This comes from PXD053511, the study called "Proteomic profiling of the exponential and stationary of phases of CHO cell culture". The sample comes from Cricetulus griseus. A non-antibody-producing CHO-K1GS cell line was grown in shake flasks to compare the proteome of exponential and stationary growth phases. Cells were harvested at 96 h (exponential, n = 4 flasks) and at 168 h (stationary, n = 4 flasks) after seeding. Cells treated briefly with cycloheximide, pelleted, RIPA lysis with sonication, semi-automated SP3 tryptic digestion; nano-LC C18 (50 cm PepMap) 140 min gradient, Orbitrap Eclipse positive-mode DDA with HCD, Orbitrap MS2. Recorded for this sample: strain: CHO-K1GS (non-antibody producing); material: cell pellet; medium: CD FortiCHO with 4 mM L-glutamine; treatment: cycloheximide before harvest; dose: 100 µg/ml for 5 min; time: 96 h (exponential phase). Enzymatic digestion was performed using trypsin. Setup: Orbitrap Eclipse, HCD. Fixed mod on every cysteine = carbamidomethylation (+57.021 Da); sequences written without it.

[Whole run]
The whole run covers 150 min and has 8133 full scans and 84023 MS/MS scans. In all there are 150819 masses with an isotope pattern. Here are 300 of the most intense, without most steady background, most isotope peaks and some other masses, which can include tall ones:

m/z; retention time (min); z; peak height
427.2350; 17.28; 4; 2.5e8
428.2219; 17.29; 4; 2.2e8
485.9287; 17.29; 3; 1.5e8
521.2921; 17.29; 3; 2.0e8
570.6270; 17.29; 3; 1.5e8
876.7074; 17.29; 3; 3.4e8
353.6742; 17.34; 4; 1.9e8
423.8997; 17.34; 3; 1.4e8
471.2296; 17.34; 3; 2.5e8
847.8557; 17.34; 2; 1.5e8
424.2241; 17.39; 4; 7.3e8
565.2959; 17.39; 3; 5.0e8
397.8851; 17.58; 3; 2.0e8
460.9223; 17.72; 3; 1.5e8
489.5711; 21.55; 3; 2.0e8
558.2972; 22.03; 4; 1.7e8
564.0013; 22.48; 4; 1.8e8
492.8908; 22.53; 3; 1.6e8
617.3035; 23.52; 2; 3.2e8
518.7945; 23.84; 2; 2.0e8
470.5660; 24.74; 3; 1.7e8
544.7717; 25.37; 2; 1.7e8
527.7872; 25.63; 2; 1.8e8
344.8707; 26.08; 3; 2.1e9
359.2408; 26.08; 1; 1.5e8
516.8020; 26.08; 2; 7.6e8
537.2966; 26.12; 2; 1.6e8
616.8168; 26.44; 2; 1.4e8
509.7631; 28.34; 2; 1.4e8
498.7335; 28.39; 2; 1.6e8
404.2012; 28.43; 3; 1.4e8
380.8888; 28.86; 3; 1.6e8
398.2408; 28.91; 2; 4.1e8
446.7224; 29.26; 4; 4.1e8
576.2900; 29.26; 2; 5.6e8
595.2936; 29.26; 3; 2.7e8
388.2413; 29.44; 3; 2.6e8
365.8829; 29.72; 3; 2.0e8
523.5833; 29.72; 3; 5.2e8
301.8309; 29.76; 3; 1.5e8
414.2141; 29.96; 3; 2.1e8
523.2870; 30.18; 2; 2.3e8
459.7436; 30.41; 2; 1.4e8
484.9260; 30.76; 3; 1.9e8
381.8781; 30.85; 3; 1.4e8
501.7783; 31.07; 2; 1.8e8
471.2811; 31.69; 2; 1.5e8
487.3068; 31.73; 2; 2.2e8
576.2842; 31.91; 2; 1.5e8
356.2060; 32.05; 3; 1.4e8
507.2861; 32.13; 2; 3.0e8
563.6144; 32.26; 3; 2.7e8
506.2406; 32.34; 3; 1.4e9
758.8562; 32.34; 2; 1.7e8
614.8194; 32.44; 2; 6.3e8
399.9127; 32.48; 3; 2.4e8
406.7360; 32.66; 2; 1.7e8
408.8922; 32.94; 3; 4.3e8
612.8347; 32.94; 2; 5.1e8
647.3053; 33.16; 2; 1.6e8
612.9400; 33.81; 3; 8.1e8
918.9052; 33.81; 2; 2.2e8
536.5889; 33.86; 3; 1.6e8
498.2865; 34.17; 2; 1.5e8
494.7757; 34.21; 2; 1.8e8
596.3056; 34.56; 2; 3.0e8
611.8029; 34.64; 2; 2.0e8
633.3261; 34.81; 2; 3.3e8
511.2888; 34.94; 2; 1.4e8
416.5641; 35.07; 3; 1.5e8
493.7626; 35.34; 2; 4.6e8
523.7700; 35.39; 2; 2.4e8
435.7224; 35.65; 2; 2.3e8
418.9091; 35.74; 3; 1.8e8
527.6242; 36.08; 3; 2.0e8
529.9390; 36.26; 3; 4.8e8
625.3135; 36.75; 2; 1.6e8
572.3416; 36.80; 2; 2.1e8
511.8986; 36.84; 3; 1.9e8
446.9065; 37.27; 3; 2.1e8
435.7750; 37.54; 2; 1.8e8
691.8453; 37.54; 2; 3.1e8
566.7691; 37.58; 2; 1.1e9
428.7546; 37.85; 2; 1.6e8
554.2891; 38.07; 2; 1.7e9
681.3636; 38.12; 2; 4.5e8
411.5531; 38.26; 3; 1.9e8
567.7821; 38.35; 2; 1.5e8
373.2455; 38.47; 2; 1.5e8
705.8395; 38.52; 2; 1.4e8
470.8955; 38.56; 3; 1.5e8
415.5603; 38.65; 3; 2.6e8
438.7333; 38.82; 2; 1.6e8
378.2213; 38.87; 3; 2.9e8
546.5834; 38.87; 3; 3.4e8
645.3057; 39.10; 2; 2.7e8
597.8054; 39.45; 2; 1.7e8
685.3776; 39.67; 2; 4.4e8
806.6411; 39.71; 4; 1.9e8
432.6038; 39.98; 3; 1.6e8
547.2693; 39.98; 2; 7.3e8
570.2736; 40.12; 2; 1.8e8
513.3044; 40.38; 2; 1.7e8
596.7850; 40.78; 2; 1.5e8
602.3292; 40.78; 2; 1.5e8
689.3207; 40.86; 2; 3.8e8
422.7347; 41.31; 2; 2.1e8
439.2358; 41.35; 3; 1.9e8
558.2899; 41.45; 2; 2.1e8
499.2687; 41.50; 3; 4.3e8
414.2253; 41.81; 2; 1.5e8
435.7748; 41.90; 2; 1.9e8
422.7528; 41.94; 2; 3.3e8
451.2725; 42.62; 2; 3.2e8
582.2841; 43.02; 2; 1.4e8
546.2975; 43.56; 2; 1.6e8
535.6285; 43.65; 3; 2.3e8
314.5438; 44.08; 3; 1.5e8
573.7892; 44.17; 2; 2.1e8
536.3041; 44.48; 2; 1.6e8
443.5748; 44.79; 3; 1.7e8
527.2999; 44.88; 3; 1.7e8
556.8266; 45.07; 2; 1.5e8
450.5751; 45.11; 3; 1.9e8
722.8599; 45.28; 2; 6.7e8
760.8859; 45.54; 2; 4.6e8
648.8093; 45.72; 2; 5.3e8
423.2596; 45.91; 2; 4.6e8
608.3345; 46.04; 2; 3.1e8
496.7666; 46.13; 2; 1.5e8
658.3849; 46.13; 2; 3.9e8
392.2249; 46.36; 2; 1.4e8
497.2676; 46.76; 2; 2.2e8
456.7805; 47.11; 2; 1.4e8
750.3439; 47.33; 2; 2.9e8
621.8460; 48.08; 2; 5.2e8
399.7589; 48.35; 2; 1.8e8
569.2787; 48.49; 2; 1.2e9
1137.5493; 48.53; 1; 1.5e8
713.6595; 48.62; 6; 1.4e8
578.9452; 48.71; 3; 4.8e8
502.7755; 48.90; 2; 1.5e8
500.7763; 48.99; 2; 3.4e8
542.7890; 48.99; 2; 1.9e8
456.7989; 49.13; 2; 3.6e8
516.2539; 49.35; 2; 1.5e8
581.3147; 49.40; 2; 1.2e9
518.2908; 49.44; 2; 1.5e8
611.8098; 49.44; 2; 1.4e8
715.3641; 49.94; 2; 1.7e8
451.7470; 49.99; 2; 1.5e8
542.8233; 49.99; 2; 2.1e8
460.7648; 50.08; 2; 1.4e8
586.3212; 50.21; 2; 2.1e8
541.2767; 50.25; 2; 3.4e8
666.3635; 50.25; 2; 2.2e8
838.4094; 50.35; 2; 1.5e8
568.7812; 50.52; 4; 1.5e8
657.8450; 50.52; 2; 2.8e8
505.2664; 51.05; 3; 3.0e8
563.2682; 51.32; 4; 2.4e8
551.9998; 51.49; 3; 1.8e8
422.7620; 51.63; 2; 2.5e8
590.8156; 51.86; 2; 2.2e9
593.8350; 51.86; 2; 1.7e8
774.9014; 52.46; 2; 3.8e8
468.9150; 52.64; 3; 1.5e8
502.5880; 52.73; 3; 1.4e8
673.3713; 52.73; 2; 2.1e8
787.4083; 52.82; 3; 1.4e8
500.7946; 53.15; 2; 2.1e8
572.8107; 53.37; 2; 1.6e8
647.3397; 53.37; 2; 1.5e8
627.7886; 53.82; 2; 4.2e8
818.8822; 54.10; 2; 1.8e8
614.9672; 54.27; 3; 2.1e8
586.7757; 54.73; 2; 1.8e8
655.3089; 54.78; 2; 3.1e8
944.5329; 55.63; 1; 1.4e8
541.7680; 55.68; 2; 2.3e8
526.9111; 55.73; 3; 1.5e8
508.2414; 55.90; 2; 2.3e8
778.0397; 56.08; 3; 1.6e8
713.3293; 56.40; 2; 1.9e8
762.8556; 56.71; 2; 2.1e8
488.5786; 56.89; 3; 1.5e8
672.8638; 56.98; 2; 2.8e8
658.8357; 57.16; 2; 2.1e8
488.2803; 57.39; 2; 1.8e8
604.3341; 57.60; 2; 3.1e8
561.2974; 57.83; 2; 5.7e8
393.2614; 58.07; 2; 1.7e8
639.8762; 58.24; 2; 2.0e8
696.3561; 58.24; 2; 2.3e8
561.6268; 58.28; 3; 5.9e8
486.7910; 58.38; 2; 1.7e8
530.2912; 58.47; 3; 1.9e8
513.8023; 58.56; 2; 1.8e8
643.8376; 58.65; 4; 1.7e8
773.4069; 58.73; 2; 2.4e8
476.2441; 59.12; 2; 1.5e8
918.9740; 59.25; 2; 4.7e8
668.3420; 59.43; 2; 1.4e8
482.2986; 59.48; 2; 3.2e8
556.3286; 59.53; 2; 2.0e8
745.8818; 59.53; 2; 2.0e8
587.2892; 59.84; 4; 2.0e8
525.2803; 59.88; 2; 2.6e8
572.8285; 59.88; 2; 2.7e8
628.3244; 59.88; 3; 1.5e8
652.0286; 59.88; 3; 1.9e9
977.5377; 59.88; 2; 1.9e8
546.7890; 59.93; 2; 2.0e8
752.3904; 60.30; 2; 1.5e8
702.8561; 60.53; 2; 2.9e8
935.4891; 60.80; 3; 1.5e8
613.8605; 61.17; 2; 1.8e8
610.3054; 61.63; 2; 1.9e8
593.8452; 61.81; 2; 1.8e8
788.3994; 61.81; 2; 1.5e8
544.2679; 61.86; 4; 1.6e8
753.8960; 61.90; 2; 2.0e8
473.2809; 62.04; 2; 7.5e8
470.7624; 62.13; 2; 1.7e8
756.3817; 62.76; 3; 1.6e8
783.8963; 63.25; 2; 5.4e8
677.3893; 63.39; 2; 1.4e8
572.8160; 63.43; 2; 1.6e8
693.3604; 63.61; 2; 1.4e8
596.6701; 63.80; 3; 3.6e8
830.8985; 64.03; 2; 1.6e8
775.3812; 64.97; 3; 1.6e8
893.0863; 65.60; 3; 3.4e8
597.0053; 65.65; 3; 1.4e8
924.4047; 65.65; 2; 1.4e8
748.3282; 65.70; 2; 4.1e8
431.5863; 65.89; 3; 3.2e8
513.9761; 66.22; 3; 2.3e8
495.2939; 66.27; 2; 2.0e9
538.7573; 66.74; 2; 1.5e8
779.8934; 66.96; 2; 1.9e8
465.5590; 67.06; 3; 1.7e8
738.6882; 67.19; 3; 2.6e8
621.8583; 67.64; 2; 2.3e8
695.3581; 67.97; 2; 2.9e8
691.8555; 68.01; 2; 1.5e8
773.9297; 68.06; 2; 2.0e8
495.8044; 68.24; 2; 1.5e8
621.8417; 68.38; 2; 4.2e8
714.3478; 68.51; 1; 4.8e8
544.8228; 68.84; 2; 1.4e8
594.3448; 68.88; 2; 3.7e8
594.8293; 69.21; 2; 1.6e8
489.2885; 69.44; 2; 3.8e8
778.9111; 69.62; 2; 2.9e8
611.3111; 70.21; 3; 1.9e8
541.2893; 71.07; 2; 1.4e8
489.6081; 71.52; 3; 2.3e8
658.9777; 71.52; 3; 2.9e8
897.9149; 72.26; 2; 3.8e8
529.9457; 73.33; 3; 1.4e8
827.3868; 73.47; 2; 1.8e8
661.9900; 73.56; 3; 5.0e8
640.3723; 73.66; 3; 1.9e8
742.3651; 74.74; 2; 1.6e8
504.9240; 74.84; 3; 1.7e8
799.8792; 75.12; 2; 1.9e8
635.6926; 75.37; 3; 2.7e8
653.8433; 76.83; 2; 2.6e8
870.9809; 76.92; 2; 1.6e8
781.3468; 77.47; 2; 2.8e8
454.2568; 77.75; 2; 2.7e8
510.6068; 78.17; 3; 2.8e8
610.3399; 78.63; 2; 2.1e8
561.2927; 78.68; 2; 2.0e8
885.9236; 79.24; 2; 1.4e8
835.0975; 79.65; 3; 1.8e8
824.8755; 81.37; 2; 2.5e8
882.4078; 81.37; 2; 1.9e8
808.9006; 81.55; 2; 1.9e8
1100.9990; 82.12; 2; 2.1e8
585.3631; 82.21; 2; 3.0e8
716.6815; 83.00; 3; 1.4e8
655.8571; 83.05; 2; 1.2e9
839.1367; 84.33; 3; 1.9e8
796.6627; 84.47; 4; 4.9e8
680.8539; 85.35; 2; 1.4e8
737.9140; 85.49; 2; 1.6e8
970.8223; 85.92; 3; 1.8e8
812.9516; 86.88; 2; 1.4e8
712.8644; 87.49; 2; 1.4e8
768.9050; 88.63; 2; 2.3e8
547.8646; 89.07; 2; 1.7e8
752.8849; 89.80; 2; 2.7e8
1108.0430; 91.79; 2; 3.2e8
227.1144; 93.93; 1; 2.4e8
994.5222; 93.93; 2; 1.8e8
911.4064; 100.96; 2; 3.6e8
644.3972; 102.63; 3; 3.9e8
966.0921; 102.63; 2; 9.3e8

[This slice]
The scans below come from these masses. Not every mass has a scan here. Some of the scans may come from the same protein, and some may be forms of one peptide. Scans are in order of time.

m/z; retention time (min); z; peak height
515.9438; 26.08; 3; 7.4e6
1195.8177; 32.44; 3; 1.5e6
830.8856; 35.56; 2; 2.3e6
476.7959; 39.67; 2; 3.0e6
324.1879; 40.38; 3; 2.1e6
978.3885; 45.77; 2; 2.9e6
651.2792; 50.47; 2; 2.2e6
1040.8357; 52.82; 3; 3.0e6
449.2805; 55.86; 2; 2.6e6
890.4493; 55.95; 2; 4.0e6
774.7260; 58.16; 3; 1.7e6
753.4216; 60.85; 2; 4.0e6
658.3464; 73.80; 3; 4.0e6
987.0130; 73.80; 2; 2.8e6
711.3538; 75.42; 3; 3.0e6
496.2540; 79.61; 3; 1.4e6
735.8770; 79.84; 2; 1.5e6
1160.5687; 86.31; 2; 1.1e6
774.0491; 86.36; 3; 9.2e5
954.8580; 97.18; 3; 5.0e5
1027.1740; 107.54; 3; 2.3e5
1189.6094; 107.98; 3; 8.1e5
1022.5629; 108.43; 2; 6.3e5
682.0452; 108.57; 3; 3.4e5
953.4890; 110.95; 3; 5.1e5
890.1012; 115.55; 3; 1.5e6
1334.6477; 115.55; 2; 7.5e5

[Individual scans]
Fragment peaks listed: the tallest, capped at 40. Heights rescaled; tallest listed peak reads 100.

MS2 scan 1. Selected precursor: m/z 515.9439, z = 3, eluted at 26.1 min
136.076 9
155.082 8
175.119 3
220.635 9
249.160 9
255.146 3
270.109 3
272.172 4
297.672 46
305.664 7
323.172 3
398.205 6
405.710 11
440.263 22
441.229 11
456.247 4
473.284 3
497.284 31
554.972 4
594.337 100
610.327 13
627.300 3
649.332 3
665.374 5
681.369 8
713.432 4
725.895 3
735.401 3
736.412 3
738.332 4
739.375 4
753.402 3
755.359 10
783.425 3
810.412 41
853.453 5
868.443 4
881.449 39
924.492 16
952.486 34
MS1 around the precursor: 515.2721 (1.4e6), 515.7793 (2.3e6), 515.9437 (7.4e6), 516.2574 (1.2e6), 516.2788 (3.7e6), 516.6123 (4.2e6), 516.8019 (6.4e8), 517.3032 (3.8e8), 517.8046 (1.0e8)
Best match: AAVRPDAEAAPGPAPR
How sure: 99%
From: Protein FAM207A isoform X2 (Slx9, A0A8C2MAX8)
Peak assignments:
- 155.082: internal-PG
- 175.119: y(1)
- 220.635: y(4) 2+
- 255.146: y(2)-NH3
- 272.172: y(2)
- 297.672: y(6) 2+
- 323.172: internal-APGP
- 405.710: b(8) 2+
- 440.263: y(4)
- 441.229: b(9) 2+
- 497.284: y(5)
- 594.337: y(6)
- 610.327: b(6)
- 665.374: y(7)
- 681.369: b(7)
- 736.412: y(8)
- 810.412: b(8)
- 853.453: a(9)
- 881.449: b(9)
- 924.492: a(10)
- 952.486: b(10)

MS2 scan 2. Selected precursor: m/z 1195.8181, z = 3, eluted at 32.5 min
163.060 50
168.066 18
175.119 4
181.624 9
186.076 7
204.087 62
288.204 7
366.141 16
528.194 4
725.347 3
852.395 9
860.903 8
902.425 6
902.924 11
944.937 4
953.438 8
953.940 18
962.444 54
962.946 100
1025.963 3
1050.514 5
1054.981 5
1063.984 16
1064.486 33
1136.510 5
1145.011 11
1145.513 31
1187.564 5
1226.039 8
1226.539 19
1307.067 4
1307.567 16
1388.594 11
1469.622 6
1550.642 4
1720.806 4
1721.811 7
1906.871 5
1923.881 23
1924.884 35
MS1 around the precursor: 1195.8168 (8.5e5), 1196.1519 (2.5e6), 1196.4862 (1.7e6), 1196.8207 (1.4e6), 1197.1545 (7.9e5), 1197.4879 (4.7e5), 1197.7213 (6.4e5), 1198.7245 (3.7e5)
Best match: not identified

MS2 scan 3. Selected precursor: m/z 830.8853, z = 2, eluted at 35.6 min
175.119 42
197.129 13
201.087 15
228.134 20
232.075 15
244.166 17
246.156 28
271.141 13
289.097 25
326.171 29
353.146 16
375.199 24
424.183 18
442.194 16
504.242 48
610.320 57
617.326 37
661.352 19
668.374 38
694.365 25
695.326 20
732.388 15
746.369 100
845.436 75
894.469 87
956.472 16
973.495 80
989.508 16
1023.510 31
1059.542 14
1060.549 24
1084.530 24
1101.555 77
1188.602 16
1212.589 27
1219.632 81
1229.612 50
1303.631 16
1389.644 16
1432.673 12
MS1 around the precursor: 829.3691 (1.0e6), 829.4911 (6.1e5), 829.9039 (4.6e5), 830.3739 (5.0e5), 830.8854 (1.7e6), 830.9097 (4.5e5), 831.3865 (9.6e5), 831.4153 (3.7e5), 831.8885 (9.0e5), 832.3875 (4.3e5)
Best match: EAACQQQVEIEEAR
How sure: 99%
From: Agrin (Agrn, A0A061IHM8)
Peak assignments:
- 175.119: y(1)
- 201.087: b(2)
- 232.075: internal-AC
- 246.156: y(2)
- 289.097: internal-CQ
- 375.199: y(3)
- 504.242: y(4)
- 617.326: y(5)
- 695.326: y(11) 2+
- 746.369: y(6)
- 845.436: y(7)
- 956.472: y(8)-NH3
- 973.495: y(8)
- 1084.530: y(9)-NH3
- 1101.555: y(9)
- 1212.589: y(10)-NH3
- 1229.612: y(10)
- 1389.644: y(11)
Further peaks fit a co-eluting peptide: GAVEDGAAQQAGSLEQK (2+), giving b(3) 228.134, y(6) 661.352, y(7) 732.388, y(10) 1059.542

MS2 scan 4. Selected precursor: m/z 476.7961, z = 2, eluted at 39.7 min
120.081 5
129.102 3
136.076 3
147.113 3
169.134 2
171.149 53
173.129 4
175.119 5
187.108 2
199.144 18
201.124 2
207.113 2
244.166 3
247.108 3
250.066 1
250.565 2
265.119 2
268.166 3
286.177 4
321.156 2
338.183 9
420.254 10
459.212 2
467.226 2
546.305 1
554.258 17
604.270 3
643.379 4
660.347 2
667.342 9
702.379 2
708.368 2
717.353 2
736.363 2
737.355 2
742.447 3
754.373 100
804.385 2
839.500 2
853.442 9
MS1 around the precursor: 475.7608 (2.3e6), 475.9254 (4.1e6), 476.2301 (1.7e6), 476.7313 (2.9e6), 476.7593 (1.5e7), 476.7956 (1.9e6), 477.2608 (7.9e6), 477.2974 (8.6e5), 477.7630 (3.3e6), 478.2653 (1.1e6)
Best match: LPVGQTLPK
How sure: 90%
From: Agrin (Agrn, A0A061IHM8)
Peak assignments:
- 129.102: y(1)-H2O
- 147.113: y(1)
- 244.166: y(2)
- 420.254: y(8) 2+
- 643.379: y(6)
- 742.447: y(7)
- 839.500: y(8)
Further peaks fit a co-eluting peptide: VVSLSEYR (2+), giving y(1) 175.119, b(2) 199.144, b(3) 286.177, y(2) 338.183, y(3) 467.226, y(4) 554.258, y(5) 667.342, y(6) 754.373, y(7) 853.442

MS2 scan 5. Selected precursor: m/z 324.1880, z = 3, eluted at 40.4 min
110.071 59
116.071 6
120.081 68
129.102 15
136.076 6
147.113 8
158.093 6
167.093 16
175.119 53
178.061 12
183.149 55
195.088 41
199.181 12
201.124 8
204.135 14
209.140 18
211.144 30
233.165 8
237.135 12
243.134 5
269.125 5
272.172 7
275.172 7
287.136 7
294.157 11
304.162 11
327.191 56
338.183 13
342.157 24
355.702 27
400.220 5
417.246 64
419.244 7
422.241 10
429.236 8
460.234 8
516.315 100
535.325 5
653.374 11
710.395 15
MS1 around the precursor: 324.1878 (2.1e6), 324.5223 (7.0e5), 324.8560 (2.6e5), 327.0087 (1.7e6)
Best match: LFGHVLER
How sure: 99%
From: Endoplasmic reticulum protein SC65 (A0A8C2LJZ2)
Peak assignments:
- 110.071: imm H
- 120.081: imm F
- 158.093: y(1)-NH3
- 167.093: internal-GH-CO
- 175.119: y(1)
- 195.088: internal-GH
- 209.140: internal-HV-CO
- 233.165: a(2)
- 237.135: internal-HV
- 243.134: internal-LE
- 287.136: y(2)-NH3
- 294.157: internal-GHV
- 304.162: y(2)
- 327.191: y(5) 2+
- 342.157: internal-FGH
- 355.702: y(6) 2+
- 400.220: y(3)-NH3
- 417.246: y(3)
- 429.236: y(7) 2+
- 516.315: y(4)
- 653.374: y(5)
- 710.395: y(6)

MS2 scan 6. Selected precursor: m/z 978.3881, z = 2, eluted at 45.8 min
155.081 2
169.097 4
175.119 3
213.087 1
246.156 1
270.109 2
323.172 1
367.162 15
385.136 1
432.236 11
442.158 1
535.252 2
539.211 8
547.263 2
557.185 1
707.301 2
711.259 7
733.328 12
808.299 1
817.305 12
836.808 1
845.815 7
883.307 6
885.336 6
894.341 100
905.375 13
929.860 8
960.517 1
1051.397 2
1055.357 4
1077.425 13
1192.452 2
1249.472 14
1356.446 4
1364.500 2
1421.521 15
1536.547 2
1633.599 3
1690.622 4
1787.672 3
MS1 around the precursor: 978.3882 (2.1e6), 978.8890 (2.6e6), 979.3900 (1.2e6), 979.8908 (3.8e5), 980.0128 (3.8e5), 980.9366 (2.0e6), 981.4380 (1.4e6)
Best match: PAPGPDGDGDGDGDGEDWAR
How sure: 99%
From: Endoplasmic reticulum protein SC65 (A0A8C2LJZ2)
Peak assignments:
- 155.081: internal-PG
- 169.097: b(2)
- 175.119: y(1)
- 213.087: internal-PD
- 246.156: y(2)
- 270.109: internal-GPD
- 323.172: b(4)
- 367.162: internal-PGPD
- 385.136: internal-PDGD
- 432.236: y(3)
- 442.158: internal-PDGDG
- 535.252: b(6)
- 539.211: y(10) 2+
- 547.263: y(4)
- 557.185: internal-PDGDGD
- 707.301: b(8)
- 711.259: y(14) 2+
- 733.328: y(6)
- 808.299: y(16)-H2O 2+
- 817.305: y(16) 2+
- 836.808: y(17)-H2O 2+
- 845.815: y(17) 2+
- 885.336: y(18)-H2O 2+
- 894.341: y(18) 2+
- 905.375: y(8)
- 929.860: y(19) 2+
- 1051.397: b(12)
- 1077.425: y(10)
- 1192.452: y(11)
- 1249.472: y(12)
- 1364.500: y(13)
- 1421.521: y(14)
- 1536.547: y(15)
- 1633.599: y(16)
- 1690.622: y(17)
- 1787.672: y(18)

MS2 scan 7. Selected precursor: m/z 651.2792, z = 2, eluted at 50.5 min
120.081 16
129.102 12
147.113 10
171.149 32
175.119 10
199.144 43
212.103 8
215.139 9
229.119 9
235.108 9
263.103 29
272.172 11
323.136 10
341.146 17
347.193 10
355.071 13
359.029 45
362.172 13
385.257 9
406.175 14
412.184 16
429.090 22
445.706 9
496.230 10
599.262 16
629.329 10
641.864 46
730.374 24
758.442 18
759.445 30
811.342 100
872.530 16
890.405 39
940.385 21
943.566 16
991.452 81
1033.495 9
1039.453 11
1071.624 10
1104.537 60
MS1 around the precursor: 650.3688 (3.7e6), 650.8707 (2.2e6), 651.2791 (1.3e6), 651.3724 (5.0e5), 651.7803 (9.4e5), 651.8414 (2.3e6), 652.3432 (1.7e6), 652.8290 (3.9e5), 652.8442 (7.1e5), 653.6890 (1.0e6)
Best match: FDVEPDTYCR
How sure: 99%
From: Procollagen C-endopeptidase enhancer 1 (H671_4g12064, G3I664)
Peak assignments:
- 120.081: imm F
- 175.119: y(1)
- 235.108: a(2)
- 263.103: b(2)
- 362.172: b(3)
- 406.175: y(6) 2+
- 599.262: y(4)
- 811.342: y(6)
- 940.385: y(7)
- 1039.453: y(8)

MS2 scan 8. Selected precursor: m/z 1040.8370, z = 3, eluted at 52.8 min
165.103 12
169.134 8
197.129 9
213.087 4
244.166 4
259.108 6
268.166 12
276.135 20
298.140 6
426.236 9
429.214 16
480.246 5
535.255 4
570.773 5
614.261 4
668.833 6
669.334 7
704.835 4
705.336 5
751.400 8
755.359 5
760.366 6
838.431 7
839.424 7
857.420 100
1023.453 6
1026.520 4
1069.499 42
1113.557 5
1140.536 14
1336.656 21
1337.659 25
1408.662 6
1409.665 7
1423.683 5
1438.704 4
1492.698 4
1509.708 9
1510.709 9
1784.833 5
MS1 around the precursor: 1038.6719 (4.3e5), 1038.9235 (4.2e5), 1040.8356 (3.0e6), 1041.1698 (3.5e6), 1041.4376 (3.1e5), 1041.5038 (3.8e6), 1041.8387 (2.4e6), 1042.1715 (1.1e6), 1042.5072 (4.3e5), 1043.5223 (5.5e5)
Best match: FQPAEKPEVSPDTQETPVAPDPPSATCPK
How sure: 90%
From: Procollagen C-endopeptidase enhancer 1 (H671_4g12064, G3I664)
Peak assignments:
- 169.134: internal-PV-CO
- 197.129: internal-PV
- 213.087: internal-PD
- 244.166: y(2)
- 259.108: b(2)-NH3
- 268.166: internal-PVA
- 276.135: b(2)
- 298.140: internal-PAE
- 426.236: internal-PAEK
- 429.214: y(8) 2+
- 480.246: internal-PVAPD
- 535.255: y(10) 2+
- 570.773: y(11) 2+
- 614.261: internal-PPSATC
- 668.833: y(13) 2+
- 669.334: y(13) 2+ 13C
- 704.835: b(13)-H2O 2+
- 705.336: b(13)-NH3 2+
- 760.366: y(7)
- 857.420: y(8)
- 1026.520: b(9)
- 1069.499: y(10)
- 1113.557: b(10)
- 1140.536: y(11)
- 1336.656: y(13)
- 1337.659: y(13) 13C
- 1409.665: b(13)-NH3
- 1784.833: b(16)

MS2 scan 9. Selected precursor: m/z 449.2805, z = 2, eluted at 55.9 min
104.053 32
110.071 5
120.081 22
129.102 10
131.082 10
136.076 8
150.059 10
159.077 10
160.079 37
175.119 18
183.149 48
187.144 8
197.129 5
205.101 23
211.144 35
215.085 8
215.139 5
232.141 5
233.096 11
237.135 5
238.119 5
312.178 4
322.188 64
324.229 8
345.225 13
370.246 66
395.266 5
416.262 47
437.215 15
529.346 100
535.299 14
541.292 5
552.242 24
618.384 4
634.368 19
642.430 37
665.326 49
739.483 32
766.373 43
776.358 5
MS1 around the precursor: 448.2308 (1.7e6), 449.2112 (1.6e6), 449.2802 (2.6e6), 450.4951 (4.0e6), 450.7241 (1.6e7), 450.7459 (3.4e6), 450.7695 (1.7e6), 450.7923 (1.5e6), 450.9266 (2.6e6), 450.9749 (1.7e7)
Best match: ASPLLAIGR
How sure: 99%
From: Protein FAM207A isoform X2 (Slx9, A0A8C2MAX8)
Peak assignments:
- 131.082: a(2)
- 159.077: b(2)
- 175.119: y(1)
- 232.141: y(2)
- 238.119: b(3)-H2O
- 324.229: internal-PLL
- 345.225: y(3)
- 370.246: y(7) 2+
- 395.266: internal-PLLA
- 416.262: y(4)
- 529.346: y(5)
- 642.430: y(6)
- 739.483: y(7)

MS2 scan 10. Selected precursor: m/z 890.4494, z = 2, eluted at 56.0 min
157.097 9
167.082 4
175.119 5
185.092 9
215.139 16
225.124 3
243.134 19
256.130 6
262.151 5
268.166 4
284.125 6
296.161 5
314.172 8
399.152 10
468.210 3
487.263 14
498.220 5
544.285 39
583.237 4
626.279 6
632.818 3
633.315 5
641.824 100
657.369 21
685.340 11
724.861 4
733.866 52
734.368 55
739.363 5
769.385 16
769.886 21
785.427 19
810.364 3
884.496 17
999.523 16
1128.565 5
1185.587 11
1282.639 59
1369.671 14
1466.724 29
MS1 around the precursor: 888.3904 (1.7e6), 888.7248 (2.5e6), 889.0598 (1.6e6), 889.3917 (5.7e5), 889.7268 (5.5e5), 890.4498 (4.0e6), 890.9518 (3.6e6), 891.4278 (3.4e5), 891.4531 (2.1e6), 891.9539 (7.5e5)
Best match: ELAPSPGEDVQLGPQSR
How sure: 99%
From: Procollagen C-endopeptidase enhancer 1 (H671_4g12064, G3I664)
Peak assignments:
- 157.097: internal-PS-CO
- 167.082: internal-PS-H2O
- 175.119: y(1)
- 185.092: internal-PS
- 215.139: a(2)
- 225.124: b(2)-H2O
- 243.134: b(2)
- 256.130: internal-APS
- 262.151: y(2)
- 268.166: internal-LGP
- 284.125: internal-PGE
- 296.161: b(3)-H2O
- 314.172: b(3)
- 399.152: internal-PGED
- 468.210: internal-PSPGE
- 487.263: y(4)
- 498.220: internal-PGEDV
- 544.285: y(5)
- 583.237: internal-PSPGED
- 626.279: internal-PGEDVQ
- 632.818: y(12)-H2O 2+
- 633.315: y(12)-NH3 2+
- 641.824: y(12) 2+
- 657.369: y(6)
- 685.340: y(13) 2+
- 724.861: y(14)-H2O 2+
- 733.866: y(14) 2+
- 734.368: y(14) 2+ 13C
- 769.385: y(15) 2+
- 769.886: y(15) 2+ 13C
- 785.427: y(7)
- 884.496: y(8)
- 999.523: y(9)
- 1128.565: y(10)
- 1185.587: y(11)
- 1282.639: y(12)
- 1369.671: y(13)
- 1466.724: y(14)

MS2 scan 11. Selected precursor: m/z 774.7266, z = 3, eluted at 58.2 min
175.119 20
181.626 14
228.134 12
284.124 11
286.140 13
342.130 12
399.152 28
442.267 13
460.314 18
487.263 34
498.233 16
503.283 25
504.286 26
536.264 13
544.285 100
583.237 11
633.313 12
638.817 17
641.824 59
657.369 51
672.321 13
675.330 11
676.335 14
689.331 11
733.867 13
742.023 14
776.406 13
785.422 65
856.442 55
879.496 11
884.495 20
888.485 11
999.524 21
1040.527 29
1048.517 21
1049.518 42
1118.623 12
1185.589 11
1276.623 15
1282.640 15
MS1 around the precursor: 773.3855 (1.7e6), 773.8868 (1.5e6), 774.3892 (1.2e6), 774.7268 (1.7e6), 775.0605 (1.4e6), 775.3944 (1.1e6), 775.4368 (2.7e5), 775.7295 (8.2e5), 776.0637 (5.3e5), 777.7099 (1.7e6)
Relative to scan 10, the neutral mass is about 542.27 Da heavier. The peaks in common include that scan's y(6), y(7), y(8), y(9), y(11), y(12), y(12) 2+ and y(14) 2+. Moved by the same mass: that scan's b(3) to 856.442 (b(8) here).
Best match: DAVEKELAPSPGEDVQLGPQSR
How sure: 99%
From: Procollagen C-endopeptidase enhancer 1 (H671_4g12064, G3I664)
Peak assignments:
- 175.119: y(1)
- 228.134: internal-VQ
- 284.124: internal-PGE
- 286.140: b(3)
- 399.152: internal-PGED
- 442.267: internal-KELA
- 487.263: y(4)
- 544.285: y(5)
- 583.237: internal-PSPGED
- 633.313: y(12)-NH3 2+
- 641.824: y(12) 2+
- 657.369: y(6)
- 672.321: b(6)
- 676.335: y(13)-H2O 2+
- 733.867: y(14) 2+
- 785.422: y(7)
- 856.442: b(8)
- 884.495: y(8)
- 999.524: y(9)
- 1040.527: b(10)
- 1185.589: y(11)
- 1282.640: y(12)

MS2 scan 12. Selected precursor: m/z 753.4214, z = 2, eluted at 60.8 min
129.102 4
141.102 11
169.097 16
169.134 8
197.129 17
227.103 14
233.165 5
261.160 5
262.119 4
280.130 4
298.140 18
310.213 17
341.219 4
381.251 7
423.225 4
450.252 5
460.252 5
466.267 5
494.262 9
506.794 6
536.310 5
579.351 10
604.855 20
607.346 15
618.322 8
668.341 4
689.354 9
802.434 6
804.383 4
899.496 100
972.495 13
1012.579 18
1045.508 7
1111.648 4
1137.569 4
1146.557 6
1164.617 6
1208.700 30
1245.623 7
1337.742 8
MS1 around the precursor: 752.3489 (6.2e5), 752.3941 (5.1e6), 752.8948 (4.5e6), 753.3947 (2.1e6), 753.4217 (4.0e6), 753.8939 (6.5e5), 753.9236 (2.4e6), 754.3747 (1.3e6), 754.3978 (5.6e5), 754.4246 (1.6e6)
Best match: APEPVLPLASAGGAGAK
How sure: 99%
From: Protein FAM207A isoform X2 (Slx9, A0A8C2MAX8)
Peak assignments:
- 129.102: y(1)-H2O
- 141.102: a(2)
- 169.097: b(2)
- 169.134: internal-PV-CO
- 197.129: internal-PV
- 227.103: internal-PE
- 280.130: b(3)-H2O
- 298.140: b(3)
- 310.213: internal-PVL
- 423.225: internal-PEPV
- 450.252: y(11) 2+
- 460.252: y(6)
- 466.267: a(5)
- 494.262: b(5)
- 506.794: y(12) 2+
- 536.310: internal-PEPVL
- 579.351: a(6)
- 604.855: y(14) 2+
- 607.346: b(6)
- 618.322: y(8)
- 689.354: y(9)
- 899.496: y(11)
- 1012.579: y(12)
- 1111.648: y(13)
- 1208.700: y(14)
- 1337.742: y(15)

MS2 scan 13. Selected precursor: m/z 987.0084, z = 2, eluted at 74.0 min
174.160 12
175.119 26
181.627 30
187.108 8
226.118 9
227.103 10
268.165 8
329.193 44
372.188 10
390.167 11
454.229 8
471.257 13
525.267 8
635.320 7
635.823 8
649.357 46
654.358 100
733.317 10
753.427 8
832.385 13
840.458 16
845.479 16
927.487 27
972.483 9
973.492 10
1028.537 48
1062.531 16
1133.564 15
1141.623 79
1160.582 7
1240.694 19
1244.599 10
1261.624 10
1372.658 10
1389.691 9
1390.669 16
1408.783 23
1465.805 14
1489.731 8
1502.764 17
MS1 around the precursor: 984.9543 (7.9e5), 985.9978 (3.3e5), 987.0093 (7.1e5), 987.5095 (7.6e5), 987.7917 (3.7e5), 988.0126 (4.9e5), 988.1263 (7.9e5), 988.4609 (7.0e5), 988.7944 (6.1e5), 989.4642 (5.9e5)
Best match: FDTGSGPAVLTSSVPVEPGR
How sure: 99%
From: Agrin (Agrn, A0A061IHM8)
Peak assignments:
- 175.119: y(1)
- 187.108: internal-SV
- 226.118: internal-GPA
- 227.103: internal-EP
- 268.165: internal-PAV
- 329.193: y(3)
- 654.358: y(6)
- 733.317: b(8)
- 753.427: y(7)
- 832.385: b(9)
- 840.458: y(8)
- 927.487: y(9)
- 1028.537: y(10)
- 1141.623: y(11)
- 1240.694: y(12)
- 1408.783: y(14)
- 1465.805: y(15)

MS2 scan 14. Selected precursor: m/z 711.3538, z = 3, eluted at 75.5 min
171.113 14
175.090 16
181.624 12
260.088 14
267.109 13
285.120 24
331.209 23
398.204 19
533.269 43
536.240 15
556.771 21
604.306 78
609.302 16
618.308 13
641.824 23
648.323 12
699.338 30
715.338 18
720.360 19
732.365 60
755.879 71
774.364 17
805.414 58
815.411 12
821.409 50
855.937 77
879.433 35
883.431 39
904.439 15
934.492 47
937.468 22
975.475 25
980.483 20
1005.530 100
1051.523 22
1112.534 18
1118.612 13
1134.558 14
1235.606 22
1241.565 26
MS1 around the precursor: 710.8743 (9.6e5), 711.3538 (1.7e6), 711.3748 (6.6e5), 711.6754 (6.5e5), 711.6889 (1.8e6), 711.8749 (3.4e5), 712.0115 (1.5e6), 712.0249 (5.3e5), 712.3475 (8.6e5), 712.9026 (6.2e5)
Best match: AVVDVHFDPATTFQASDVGR
How sure: 90%
From: Agrin (Agrn, A0A061IHM8)
Peak assignments:
- 171.113: b(2)
- 331.209: y(3)
- 533.269: y(5)
- 604.306: y(6)
- 618.308: b(12)-H2O 2+
- 715.338: y(7)-NH3
- 732.365: y(7)
- 879.433: y(8)
- 883.431: b(8)
- 980.483: b(9)
- 1051.523: b(10)
- 1134.558: b(11)-H2O
- 1235.606: b(12)-H2O
Further peaks fit a co-eluting peptide: DGSYTVIDGLHAEASDDLVR (3+), giving b(3) 260.088, y(8) 904.439, y(9) 975.475, y(10) 1112.534

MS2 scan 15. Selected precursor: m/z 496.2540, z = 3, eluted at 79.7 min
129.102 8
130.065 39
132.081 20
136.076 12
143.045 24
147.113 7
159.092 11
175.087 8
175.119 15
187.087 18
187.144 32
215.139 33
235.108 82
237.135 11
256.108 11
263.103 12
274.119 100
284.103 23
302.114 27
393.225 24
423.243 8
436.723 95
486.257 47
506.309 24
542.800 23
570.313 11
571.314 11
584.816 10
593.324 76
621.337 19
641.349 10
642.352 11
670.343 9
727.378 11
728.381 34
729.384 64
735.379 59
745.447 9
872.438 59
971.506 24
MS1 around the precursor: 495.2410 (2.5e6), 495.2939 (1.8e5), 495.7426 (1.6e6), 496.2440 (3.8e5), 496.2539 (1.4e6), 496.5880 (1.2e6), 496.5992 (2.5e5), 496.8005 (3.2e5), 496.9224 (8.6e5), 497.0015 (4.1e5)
Best match: DWTLVHNDIFAR
How sure: 99%
From: Protein FAM207A isoform X2 (Slx9, A0A8C2MAX8)
Peak assignments:
- 159.092: imm W
- 175.119: y(1)
- 187.144: internal-TL-CO
- 215.139: internal-TL
- 237.135: internal-VH
- 274.119: a(2)
- 284.103: b(2)-H2O
- 302.114: b(2)
- 393.225: y(3)
- 436.723: y(7) 2+
- 486.257: y(8) 2+
- 506.309: y(4)
- 542.800: y(9) 2+
- 593.324: y(10) 2+
- 621.337: y(5)
- 735.379: y(6)
- 872.438: y(7)
- 971.506: y(8)

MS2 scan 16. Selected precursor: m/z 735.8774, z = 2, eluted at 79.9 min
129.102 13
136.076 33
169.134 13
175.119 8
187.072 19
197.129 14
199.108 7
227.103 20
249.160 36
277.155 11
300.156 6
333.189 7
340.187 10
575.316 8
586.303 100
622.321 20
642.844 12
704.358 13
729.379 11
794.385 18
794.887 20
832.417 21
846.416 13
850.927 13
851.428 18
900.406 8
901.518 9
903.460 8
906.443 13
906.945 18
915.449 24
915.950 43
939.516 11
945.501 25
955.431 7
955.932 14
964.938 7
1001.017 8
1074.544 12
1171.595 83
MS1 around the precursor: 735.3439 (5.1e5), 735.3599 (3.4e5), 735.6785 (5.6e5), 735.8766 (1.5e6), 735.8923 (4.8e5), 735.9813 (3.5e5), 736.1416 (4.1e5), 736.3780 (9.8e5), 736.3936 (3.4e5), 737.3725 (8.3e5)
Best match: DALPELQELEASR
How sure: 99%
From: Protein FAM207A isoform X2 (Slx9, A0A8C2MAX8)
Peak assignments:
- 175.119: y(1)
- 187.072: b(2)
- 199.108: internal-PE-CO
- 227.103: internal-PE
- 300.156: b(3)
- 333.189: y(3)
- 340.187: internal-LPE
- 575.316: y(5)
- 586.303: y(10) 2+
- 642.844: y(11) 2+
- 704.358: y(6)
- 832.417: y(7)
- 945.501: y(8)
- 1074.544: y(9)
- 1171.595: y(10)

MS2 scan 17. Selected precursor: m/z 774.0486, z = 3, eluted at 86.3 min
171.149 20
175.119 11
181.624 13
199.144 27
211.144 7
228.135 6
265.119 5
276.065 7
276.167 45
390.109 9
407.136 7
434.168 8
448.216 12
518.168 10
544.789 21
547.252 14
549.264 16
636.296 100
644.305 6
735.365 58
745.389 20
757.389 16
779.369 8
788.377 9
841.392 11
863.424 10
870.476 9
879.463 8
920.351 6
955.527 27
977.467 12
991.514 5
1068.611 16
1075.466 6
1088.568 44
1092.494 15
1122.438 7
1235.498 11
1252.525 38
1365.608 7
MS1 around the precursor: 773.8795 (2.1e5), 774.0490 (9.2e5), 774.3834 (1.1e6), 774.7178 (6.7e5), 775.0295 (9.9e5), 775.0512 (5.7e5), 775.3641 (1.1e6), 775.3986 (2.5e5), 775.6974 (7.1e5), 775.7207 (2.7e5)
Best match: VVIGGFGDPLICDNQVSTGDTR
How sure: 99%
From: Agrin (Agrn, A0A061IHM8)
Peak assignments:
- 171.149: a(2)
- 175.119: y(1)
- 199.144: b(2)
- 211.144: internal-PL
- 228.135: internal-QV
- 276.065: internal-CD
- 276.167: y(2)
- 390.109: internal-CDN
- 448.216: y(4)
- 518.168: internal-CDNQ
- 549.264: y(5)
- 636.296: y(6)
- 735.365: y(7)
- 745.389: b(8)
- 779.369: y(14)-H2O 2+
- 788.377: y(14) 2+
- 863.424: y(8)
- 955.527: b(10)
- 977.467: y(9)
- 1068.611: b(11)
- 1075.466: y(10)-NH3
- 1092.494: y(10)
- 1235.498: y(11)-NH3
- 1252.525: y(11)
- 1365.608: y(12)

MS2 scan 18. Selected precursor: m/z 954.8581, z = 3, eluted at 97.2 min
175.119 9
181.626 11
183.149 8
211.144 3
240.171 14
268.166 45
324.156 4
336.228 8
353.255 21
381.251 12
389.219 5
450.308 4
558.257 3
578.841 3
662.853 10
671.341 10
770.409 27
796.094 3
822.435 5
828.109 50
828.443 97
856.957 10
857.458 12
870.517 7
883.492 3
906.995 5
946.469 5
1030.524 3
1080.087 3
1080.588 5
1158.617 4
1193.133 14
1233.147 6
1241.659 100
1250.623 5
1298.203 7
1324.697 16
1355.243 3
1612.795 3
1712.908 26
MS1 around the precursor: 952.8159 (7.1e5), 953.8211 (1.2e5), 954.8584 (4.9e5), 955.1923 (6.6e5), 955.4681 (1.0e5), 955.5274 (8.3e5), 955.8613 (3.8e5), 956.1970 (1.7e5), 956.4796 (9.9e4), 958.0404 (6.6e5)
Best match: GPILPPESFLVPYKPNQDQILNNLR
How sure: 90%
From: Procollagen C-endopeptidase enhancer 1 (H671_4g12064, G3I664)
Peak assignments:
- 175.119: y(1)
- 183.149: internal-PI-CO
- 211.144: internal-PI
- 240.171: a(3)
- 268.166: b(3)
- 324.156: internal-PPE
- 353.255: a(4)
- 381.251: b(4)
- 389.219: internal-PYK
- 558.257: internal-PPESF
- 662.853: y(11) 2+
- 671.341: internal-PPESFL
- 856.957: y(14) 2+
- 857.458: y(14) 2+ 13C
- 870.517: y(7)
- 1080.087: y(18) 2+
- 1080.588: y(18) 2+ 13C
- 1193.133: y(20) 2+
- 1233.147: y(21)-NH3 2+
- 1241.659: y(21) 2+
- 1298.203: y(22) 2+
- 1324.697: y(11)
- 1712.908: y(14)

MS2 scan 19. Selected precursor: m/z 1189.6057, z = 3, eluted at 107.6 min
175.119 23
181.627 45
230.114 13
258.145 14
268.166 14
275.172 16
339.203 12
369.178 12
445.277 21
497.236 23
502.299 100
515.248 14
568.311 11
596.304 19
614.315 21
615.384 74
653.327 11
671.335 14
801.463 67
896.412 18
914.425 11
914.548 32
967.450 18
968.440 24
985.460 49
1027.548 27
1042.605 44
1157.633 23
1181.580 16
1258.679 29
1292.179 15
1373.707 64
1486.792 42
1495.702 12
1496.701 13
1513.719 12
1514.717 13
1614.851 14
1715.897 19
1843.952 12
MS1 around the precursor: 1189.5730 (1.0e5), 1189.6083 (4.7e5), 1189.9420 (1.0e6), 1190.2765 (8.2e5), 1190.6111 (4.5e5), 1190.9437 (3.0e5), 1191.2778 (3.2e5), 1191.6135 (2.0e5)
Best match: EGSLQVGNEAPVTGSSPLGATQLDTDGALWLGGLQK
How sure: 99%
From: Agrin (Agrn, A0A061IHM8)
Peak assignments:
- 230.114: internal-TQ
- 258.145: y(2)-NH3
- 268.166: internal-APV
- 275.172: y(2)
- 339.203: internal-PLGA
- 369.178: b(4)-H2O
- 445.277: y(4)
- 497.236: b(5)-H2O
- 502.299: y(5)
- 515.248: b(5)
- 568.311: internal-PLGATQ
- 596.304: b(6)-H2O
- 614.315: b(6)
- 615.384: y(6)
- 653.327: b(7)-H2O
- 671.335: b(7)
- 801.463: y(7)
- 896.412: b(9)-H2O
- 914.425: b(9)
- 914.548: y(8)
- 967.450: b(10)-H2O
- 968.440: b(10)-NH3
- 985.460: b(10)
- 1027.548: y(20) 2+
- 1042.605: y(10)
- 1157.633: y(11)
- 1181.580: b(12)
- 1258.679: y(12)
- 1373.707: y(13)
- 1486.792: y(14)
- 1495.702: b(16)-H2O
- 1496.701: b(16)-NH3
- 1513.719: b(16)
- 1514.717: b(16) 13C
- 1614.851: y(15)
- 1715.897: y(16)
- 1843.952: y(18)

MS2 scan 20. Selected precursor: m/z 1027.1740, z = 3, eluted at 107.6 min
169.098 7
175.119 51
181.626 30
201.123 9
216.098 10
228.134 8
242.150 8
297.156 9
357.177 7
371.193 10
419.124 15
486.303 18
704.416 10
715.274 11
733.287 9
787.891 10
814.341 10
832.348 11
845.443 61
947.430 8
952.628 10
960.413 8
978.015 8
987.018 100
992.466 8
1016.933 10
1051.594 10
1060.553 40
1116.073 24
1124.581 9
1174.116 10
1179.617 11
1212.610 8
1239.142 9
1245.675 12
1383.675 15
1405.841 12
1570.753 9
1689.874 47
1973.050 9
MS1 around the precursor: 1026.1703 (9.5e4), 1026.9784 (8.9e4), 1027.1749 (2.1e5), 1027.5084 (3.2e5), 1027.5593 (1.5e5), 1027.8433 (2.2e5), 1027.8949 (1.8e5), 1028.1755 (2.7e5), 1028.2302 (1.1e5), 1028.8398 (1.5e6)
Best match: GGTVCEEVQFPSVPAFEGHSFLAFPTLR
How sure: 90%
From: Agrin (Agrn, A0A061IHM8)
Peak assignments:
- 169.098: internal-PA
- 175.119: y(1)
- 201.123: internal-TV
- 216.098: b(3)
- 228.134: internal-VQ
- 297.156: b(4)-H2O
- 357.177: internal-EVQ
- 419.124: internal-CEE
- 486.303: y(4)
- 704.416: y(6)
- 715.274: b(7)-H2O
- 733.287: b(7)
- 814.341: b(8)-H2O
- 832.348: b(8)
- 845.443: y(15) 2+
- 960.413: b(9)
- 978.015: y(18)-H2O 2+
- 987.018: y(18) 2+
- 1051.594: y(9)
- 1060.553: y(19) 2+
- 1116.073: y(20)-NH3 2+
- 1124.581: y(20) 2+
- 1174.116: y(21) 2+
- 1245.675: y(11)
- 1689.874: y(15)

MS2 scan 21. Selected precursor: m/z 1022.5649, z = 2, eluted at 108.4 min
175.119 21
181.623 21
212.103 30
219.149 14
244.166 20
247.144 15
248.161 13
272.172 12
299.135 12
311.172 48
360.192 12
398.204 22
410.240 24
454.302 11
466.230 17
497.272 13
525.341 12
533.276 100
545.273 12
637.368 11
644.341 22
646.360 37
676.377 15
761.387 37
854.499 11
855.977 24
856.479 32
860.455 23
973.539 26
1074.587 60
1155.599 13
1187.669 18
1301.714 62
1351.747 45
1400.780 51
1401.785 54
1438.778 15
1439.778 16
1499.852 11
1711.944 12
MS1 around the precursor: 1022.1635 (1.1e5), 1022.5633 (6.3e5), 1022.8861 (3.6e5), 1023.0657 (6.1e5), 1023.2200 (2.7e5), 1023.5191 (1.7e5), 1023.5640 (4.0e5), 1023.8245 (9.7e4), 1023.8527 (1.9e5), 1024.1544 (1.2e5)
Best match: VFSPNVVNLTLVDLPGMTK
How sure: 99%
From: Dynamin-1-like protein (Dnm1l, A0A8C2QMP3)
Peak assignments:
- 212.103: internal-PN
- 219.149: a(2)
- 247.144: b(2)
- 248.161: y(2)
- 299.135: internal-SPN
- 311.172: internal-PNV
- 398.204: internal-SPNV
- 410.240: internal-PNVV
- 533.276: y(5)
- 545.273: b(5)
- 637.368: internal-PNVVNL
- 644.341: b(6)
- 646.360: y(6)
- 761.387: y(7)
- 855.977: y(16) 2+
- 856.479: y(16) 2+ 13C
- 860.455: y(8)
- 973.539: y(9)
- 1074.587: y(10)
- 1187.669: y(11)
- 1301.714: y(12)
- 1400.780: y(13)
- 1401.785: y(13) 13C
- 1499.852: y(14)
Further peaks fit a co-eluting peptide: YTLPPGVDPTLVSSSLSPEGTLTVEAPLPK (3+), giving y(2) 244.166, y(4) 454.302, y(5) 525.341, y(8) 854.499, y(13) 1351.747, y(14) 1438.778

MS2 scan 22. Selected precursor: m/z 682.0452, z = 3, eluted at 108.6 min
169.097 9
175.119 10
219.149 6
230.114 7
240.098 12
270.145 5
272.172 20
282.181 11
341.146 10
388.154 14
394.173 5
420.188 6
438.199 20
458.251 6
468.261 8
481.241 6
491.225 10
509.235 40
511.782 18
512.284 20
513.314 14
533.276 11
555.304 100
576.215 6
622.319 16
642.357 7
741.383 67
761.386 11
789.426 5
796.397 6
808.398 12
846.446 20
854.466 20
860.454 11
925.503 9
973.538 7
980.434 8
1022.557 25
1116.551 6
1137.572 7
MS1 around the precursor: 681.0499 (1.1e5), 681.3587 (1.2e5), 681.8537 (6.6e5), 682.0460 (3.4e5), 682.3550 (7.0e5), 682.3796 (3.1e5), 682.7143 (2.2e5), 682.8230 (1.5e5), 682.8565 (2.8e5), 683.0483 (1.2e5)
Same neutral mass as scan 21, at another charge and at about the same time. Recurring here: scan 21's y(5), y(7), y(8) and y(9).
Best match: VFSPNVVNLTLVDLPGMTK
How sure: 60%
From: Dynamin-1-like protein (Dnm1l, A0A8C2QMP3), if the peptide is right
Peak assignments:
- 219.149: a(2)
- 533.276: y(5)
- 642.357: y(12)-H2O 2+
- 761.386: y(7)
- 860.454: y(8)
- 973.538: y(9)
- 1022.557: precursor 2+

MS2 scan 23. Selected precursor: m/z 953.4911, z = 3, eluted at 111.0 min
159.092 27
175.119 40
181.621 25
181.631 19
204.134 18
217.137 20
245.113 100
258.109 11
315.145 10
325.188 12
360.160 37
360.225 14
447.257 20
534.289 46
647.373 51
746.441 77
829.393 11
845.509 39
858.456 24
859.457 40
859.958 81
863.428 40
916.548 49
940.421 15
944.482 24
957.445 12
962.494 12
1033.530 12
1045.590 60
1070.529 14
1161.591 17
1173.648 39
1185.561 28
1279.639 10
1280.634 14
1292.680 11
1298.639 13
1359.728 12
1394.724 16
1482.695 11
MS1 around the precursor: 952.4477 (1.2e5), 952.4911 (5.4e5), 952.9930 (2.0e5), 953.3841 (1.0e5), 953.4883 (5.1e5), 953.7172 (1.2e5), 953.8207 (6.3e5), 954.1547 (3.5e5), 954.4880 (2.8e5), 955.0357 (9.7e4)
Best match: MLDINNQQLDLSNWQEAVVLSSGVGK
How sure: 90%
From: Agrin (Agrn, A0A061IHM8)
Peak assignments:
- 159.092: imm W
- 204.134: y(2)
- 217.137: a(2)
- 258.109: internal-QE
- 315.145: internal-WQ
- 360.160: b(3)
- 360.225: y(4)
- 447.257: y(5)
- 534.289: y(6)
- 647.373: y(7)
- 746.441: y(8)
- 829.393: b(7)
- 845.509: y(9)
- 916.548: y(10)
- 940.421: b(8)-NH3
- 957.445: b(8)
- 1045.590: y(11)
- 1070.529: b(9)
- 1173.648: y(12)
- 1185.561: b(10)
- 1280.634: b(11)-H2O
- 1298.639: b(11)
- 1359.728: y(13)
- 1482.695: b(13)-NH3

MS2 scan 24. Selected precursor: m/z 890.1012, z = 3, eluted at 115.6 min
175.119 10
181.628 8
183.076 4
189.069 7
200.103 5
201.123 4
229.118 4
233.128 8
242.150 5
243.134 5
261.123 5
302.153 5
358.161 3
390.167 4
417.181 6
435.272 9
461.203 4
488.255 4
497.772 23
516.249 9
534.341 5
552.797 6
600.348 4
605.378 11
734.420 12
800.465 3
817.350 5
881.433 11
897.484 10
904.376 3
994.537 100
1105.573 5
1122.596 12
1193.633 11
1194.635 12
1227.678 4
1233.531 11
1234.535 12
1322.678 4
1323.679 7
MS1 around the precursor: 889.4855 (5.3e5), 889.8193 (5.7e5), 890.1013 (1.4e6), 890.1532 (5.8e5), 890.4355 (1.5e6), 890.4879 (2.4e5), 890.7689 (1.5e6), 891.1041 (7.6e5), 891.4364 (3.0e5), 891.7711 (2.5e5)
Best match: GMLDVGDESLTDLEAQPYEAVFLR
How sure: 99%
From: Endoplasmic reticulum protein SC65 (A0A8C2LJZ2)
Peak assignments:
- 175.119: y(1)
- 189.069: b(2)
- 200.103: internal-AQ
- 201.123: internal-SL
- 229.118: internal-LD
- 233.128: internal-PY-CO
- 243.134: internal-LE
- 261.123: internal-PY
- 302.153: b(3)
- 358.161: internal-DLE
- 390.167: internal-PYE
- 417.181: b(4)
- 435.272: y(3)
- 461.203: internal-PYEA
- 488.255: a(5)
- 497.772: y(8) 2+
- 516.249: b(5)
- 534.341: y(4)
- 552.797: y(9)-H2O 2+
- 605.378: y(5)
- 734.420: y(6)
- 897.484: y(7)
- 904.376: b(9)
- 994.537: y(8)
- 1105.573: y(9)-NH3
- 1122.596: y(9)
- 1193.633: y(10)
- 1194.635: y(10) 13C
- 1233.531: b(12)
- 1234.535: b(12) 13C
- 1322.678: y(11)
- 1323.679: y(11) 13C

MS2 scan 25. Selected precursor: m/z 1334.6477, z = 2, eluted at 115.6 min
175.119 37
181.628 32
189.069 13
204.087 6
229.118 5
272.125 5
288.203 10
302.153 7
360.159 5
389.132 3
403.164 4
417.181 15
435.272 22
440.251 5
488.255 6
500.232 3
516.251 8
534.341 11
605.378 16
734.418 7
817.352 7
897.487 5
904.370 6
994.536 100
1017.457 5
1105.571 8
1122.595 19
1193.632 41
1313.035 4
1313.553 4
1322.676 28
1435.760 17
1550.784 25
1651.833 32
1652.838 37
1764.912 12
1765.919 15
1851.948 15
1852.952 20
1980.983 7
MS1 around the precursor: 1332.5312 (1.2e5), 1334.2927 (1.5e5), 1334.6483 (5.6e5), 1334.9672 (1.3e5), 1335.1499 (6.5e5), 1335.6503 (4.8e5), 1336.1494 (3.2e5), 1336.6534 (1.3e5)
The same neutral mass as scan 24, in a different charge state and at about the same time. The peaks in common include scan 24's y(4), y(5), y(6), y(7), y(8), y(9), y(10) and y(11).
Best match: GMLDVGDESLTDLEAQPYEAVFLR
How sure: 99%
From: Endoplasmic reticulum protein SC65 (A0A8C2LJZ2)
Peak assignments:
- 175.119: y(1)
- 189.069: b(2)
- 229.118: internal-LD
- 272.125: internal-DVG
- 288.203: y(2)
- 302.153: b(3)
- 360.159: internal-MLD
- 389.132: internal-GDES
- 417.181: b(4)
- 435.272: y(3)
- 488.255: a(5)
- 516.251: b(5)
- 534.341: y(4)
- 605.378: y(5)
- 734.418: y(6)
- 897.487: y(7)
- 904.370: b(9)
- 994.536: y(8)
- 1017.457: b(10)
- 1105.571: y(9)-NH3
- 1122.595: y(9)
- 1193.632: y(10)
- 1322.676: y(11)
- 1435.760: y(12)
- 1550.784: y(13)
- 1651.833: y(14)
- 1652.838: y(14) 13C
- 1764.912: y(15)
- 1765.919: y(15) 13C
- 1851.948: y(16)
- 1852.952: y(16) 13C
- 1980.983: y(17)

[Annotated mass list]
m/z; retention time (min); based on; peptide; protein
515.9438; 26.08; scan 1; AAVRPDAEAAPGPAPR; Slx9
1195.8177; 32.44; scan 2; no label; -
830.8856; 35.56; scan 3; EAACQQQVEIEEAR; Agrn
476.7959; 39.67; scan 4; LPVGQTLPK; Agrn
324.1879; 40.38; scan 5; LFGHVLER; Endoplasmic reticulum protein SC65 (A0A8C2LJZ2)
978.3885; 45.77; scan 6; PAPGPDGDGDGDGDGEDWAR; Endoplasmic reticulum protein SC65 (A0A8C2LJZ2)
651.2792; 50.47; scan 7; FDVEPDTYCR; Procollagen C-endopeptidase enhancer 1 (G3I664)
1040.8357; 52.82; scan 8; FQPAEKPEVSPDTQETPVAPDPPSATCPK; Procollagen C-endopeptidase enhancer 1 (G3I664)
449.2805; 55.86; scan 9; ASPLLAIGR; Slx9
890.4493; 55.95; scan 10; ELAPSPGEDVQLGPQSR; Procollagen C-endopeptidase enhancer 1 (G3I664)
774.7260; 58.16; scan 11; DAVEKELAPSPGEDVQLGPQSR; Procollagen C-endopeptidase enhancer 1 (G3I664)
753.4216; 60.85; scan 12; APEPVLPLASAGGAGAK; Slx9
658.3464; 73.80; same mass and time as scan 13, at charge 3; FDTGSGPAVLTSSVPVEPGR; Agrn
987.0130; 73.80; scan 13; FDTGSGPAVLTSSVPVEPGR; Agrn
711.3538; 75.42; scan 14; AVVDVHFDPATTFQASDVGR; Agrn
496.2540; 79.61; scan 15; DWTLVHNDIFAR; Slx9
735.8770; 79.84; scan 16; DALPELQELEASR; Slx9
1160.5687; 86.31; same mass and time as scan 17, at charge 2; VVIGGFGDPLICDNQVSTGDTR; Agrn
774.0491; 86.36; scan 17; VVIGGFGDPLICDNQVSTGDTR; Agrn
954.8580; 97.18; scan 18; GPILPPESFLVPYKPNQDQILNNLR; Procollagen C-endopeptidase enhancer 1 (G3I664)
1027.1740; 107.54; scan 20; GGTVCEEVQFPSVPAFEGHSFLAFPTLR; Agrn
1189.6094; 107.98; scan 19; EGSLQVGNEAPVTGSSPLGATQLDTDGALWLGGLQK; Agrn
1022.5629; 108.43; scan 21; VFSPNVVNLTLVDLPGMTK; Dnm1l
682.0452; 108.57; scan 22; VFSPNVVNLTLVDLPGMTK (uncertain); Dnm1l, if the peptide is right
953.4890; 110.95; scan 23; MLDINNQQLDLSNWQEAVVLSSGVGK; Agrn
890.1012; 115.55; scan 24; GMLDVGDESLTDLEAQPYEAVFLR; Endoplasmic reticulum protein SC65 (A0A8C2LJZ2)
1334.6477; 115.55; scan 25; GMLDVGDESLTDLEAQPYEAVFLR; Endoplasmic reticulum protein SC65 (A0A8C2LJZ2)

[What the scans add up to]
- Scans 1, 9, 12, 15 and 16: 5 peptides of Protein FAM207A isoform X2 (Slx9, A0A8C2MAX8). These scans cover residues 14-58, 137-149 and 196-204 of its 218 residues.
- Scans 3, 4, 13, 14, 17, 19, 20 and 23: 8 peptides of Agrin (Agrn, A0A061IHM8). These scans cover residues 94-115, 649-662, 1202-1221, 1352-1379, 1424-1443, 1512-1537 and 1954-1998 of its 2036 residues.
- Scans 5, 6, 24 and 25: 3 peptides of Endoplasmic reticulum protein SC65 (A0A8C2LJZ2). These scans cover residues 90-109, 113-120 and 195-218 of its 449 residues.
- Scans 7, 8, 10, 11 and 18: 5 peptides of Procollagen C-endopeptidase enhancer 1 (H671_4g12064, G3I664). These scans cover residues 245-254, 316-337, 356-384 and 473-497 of its 509 residues.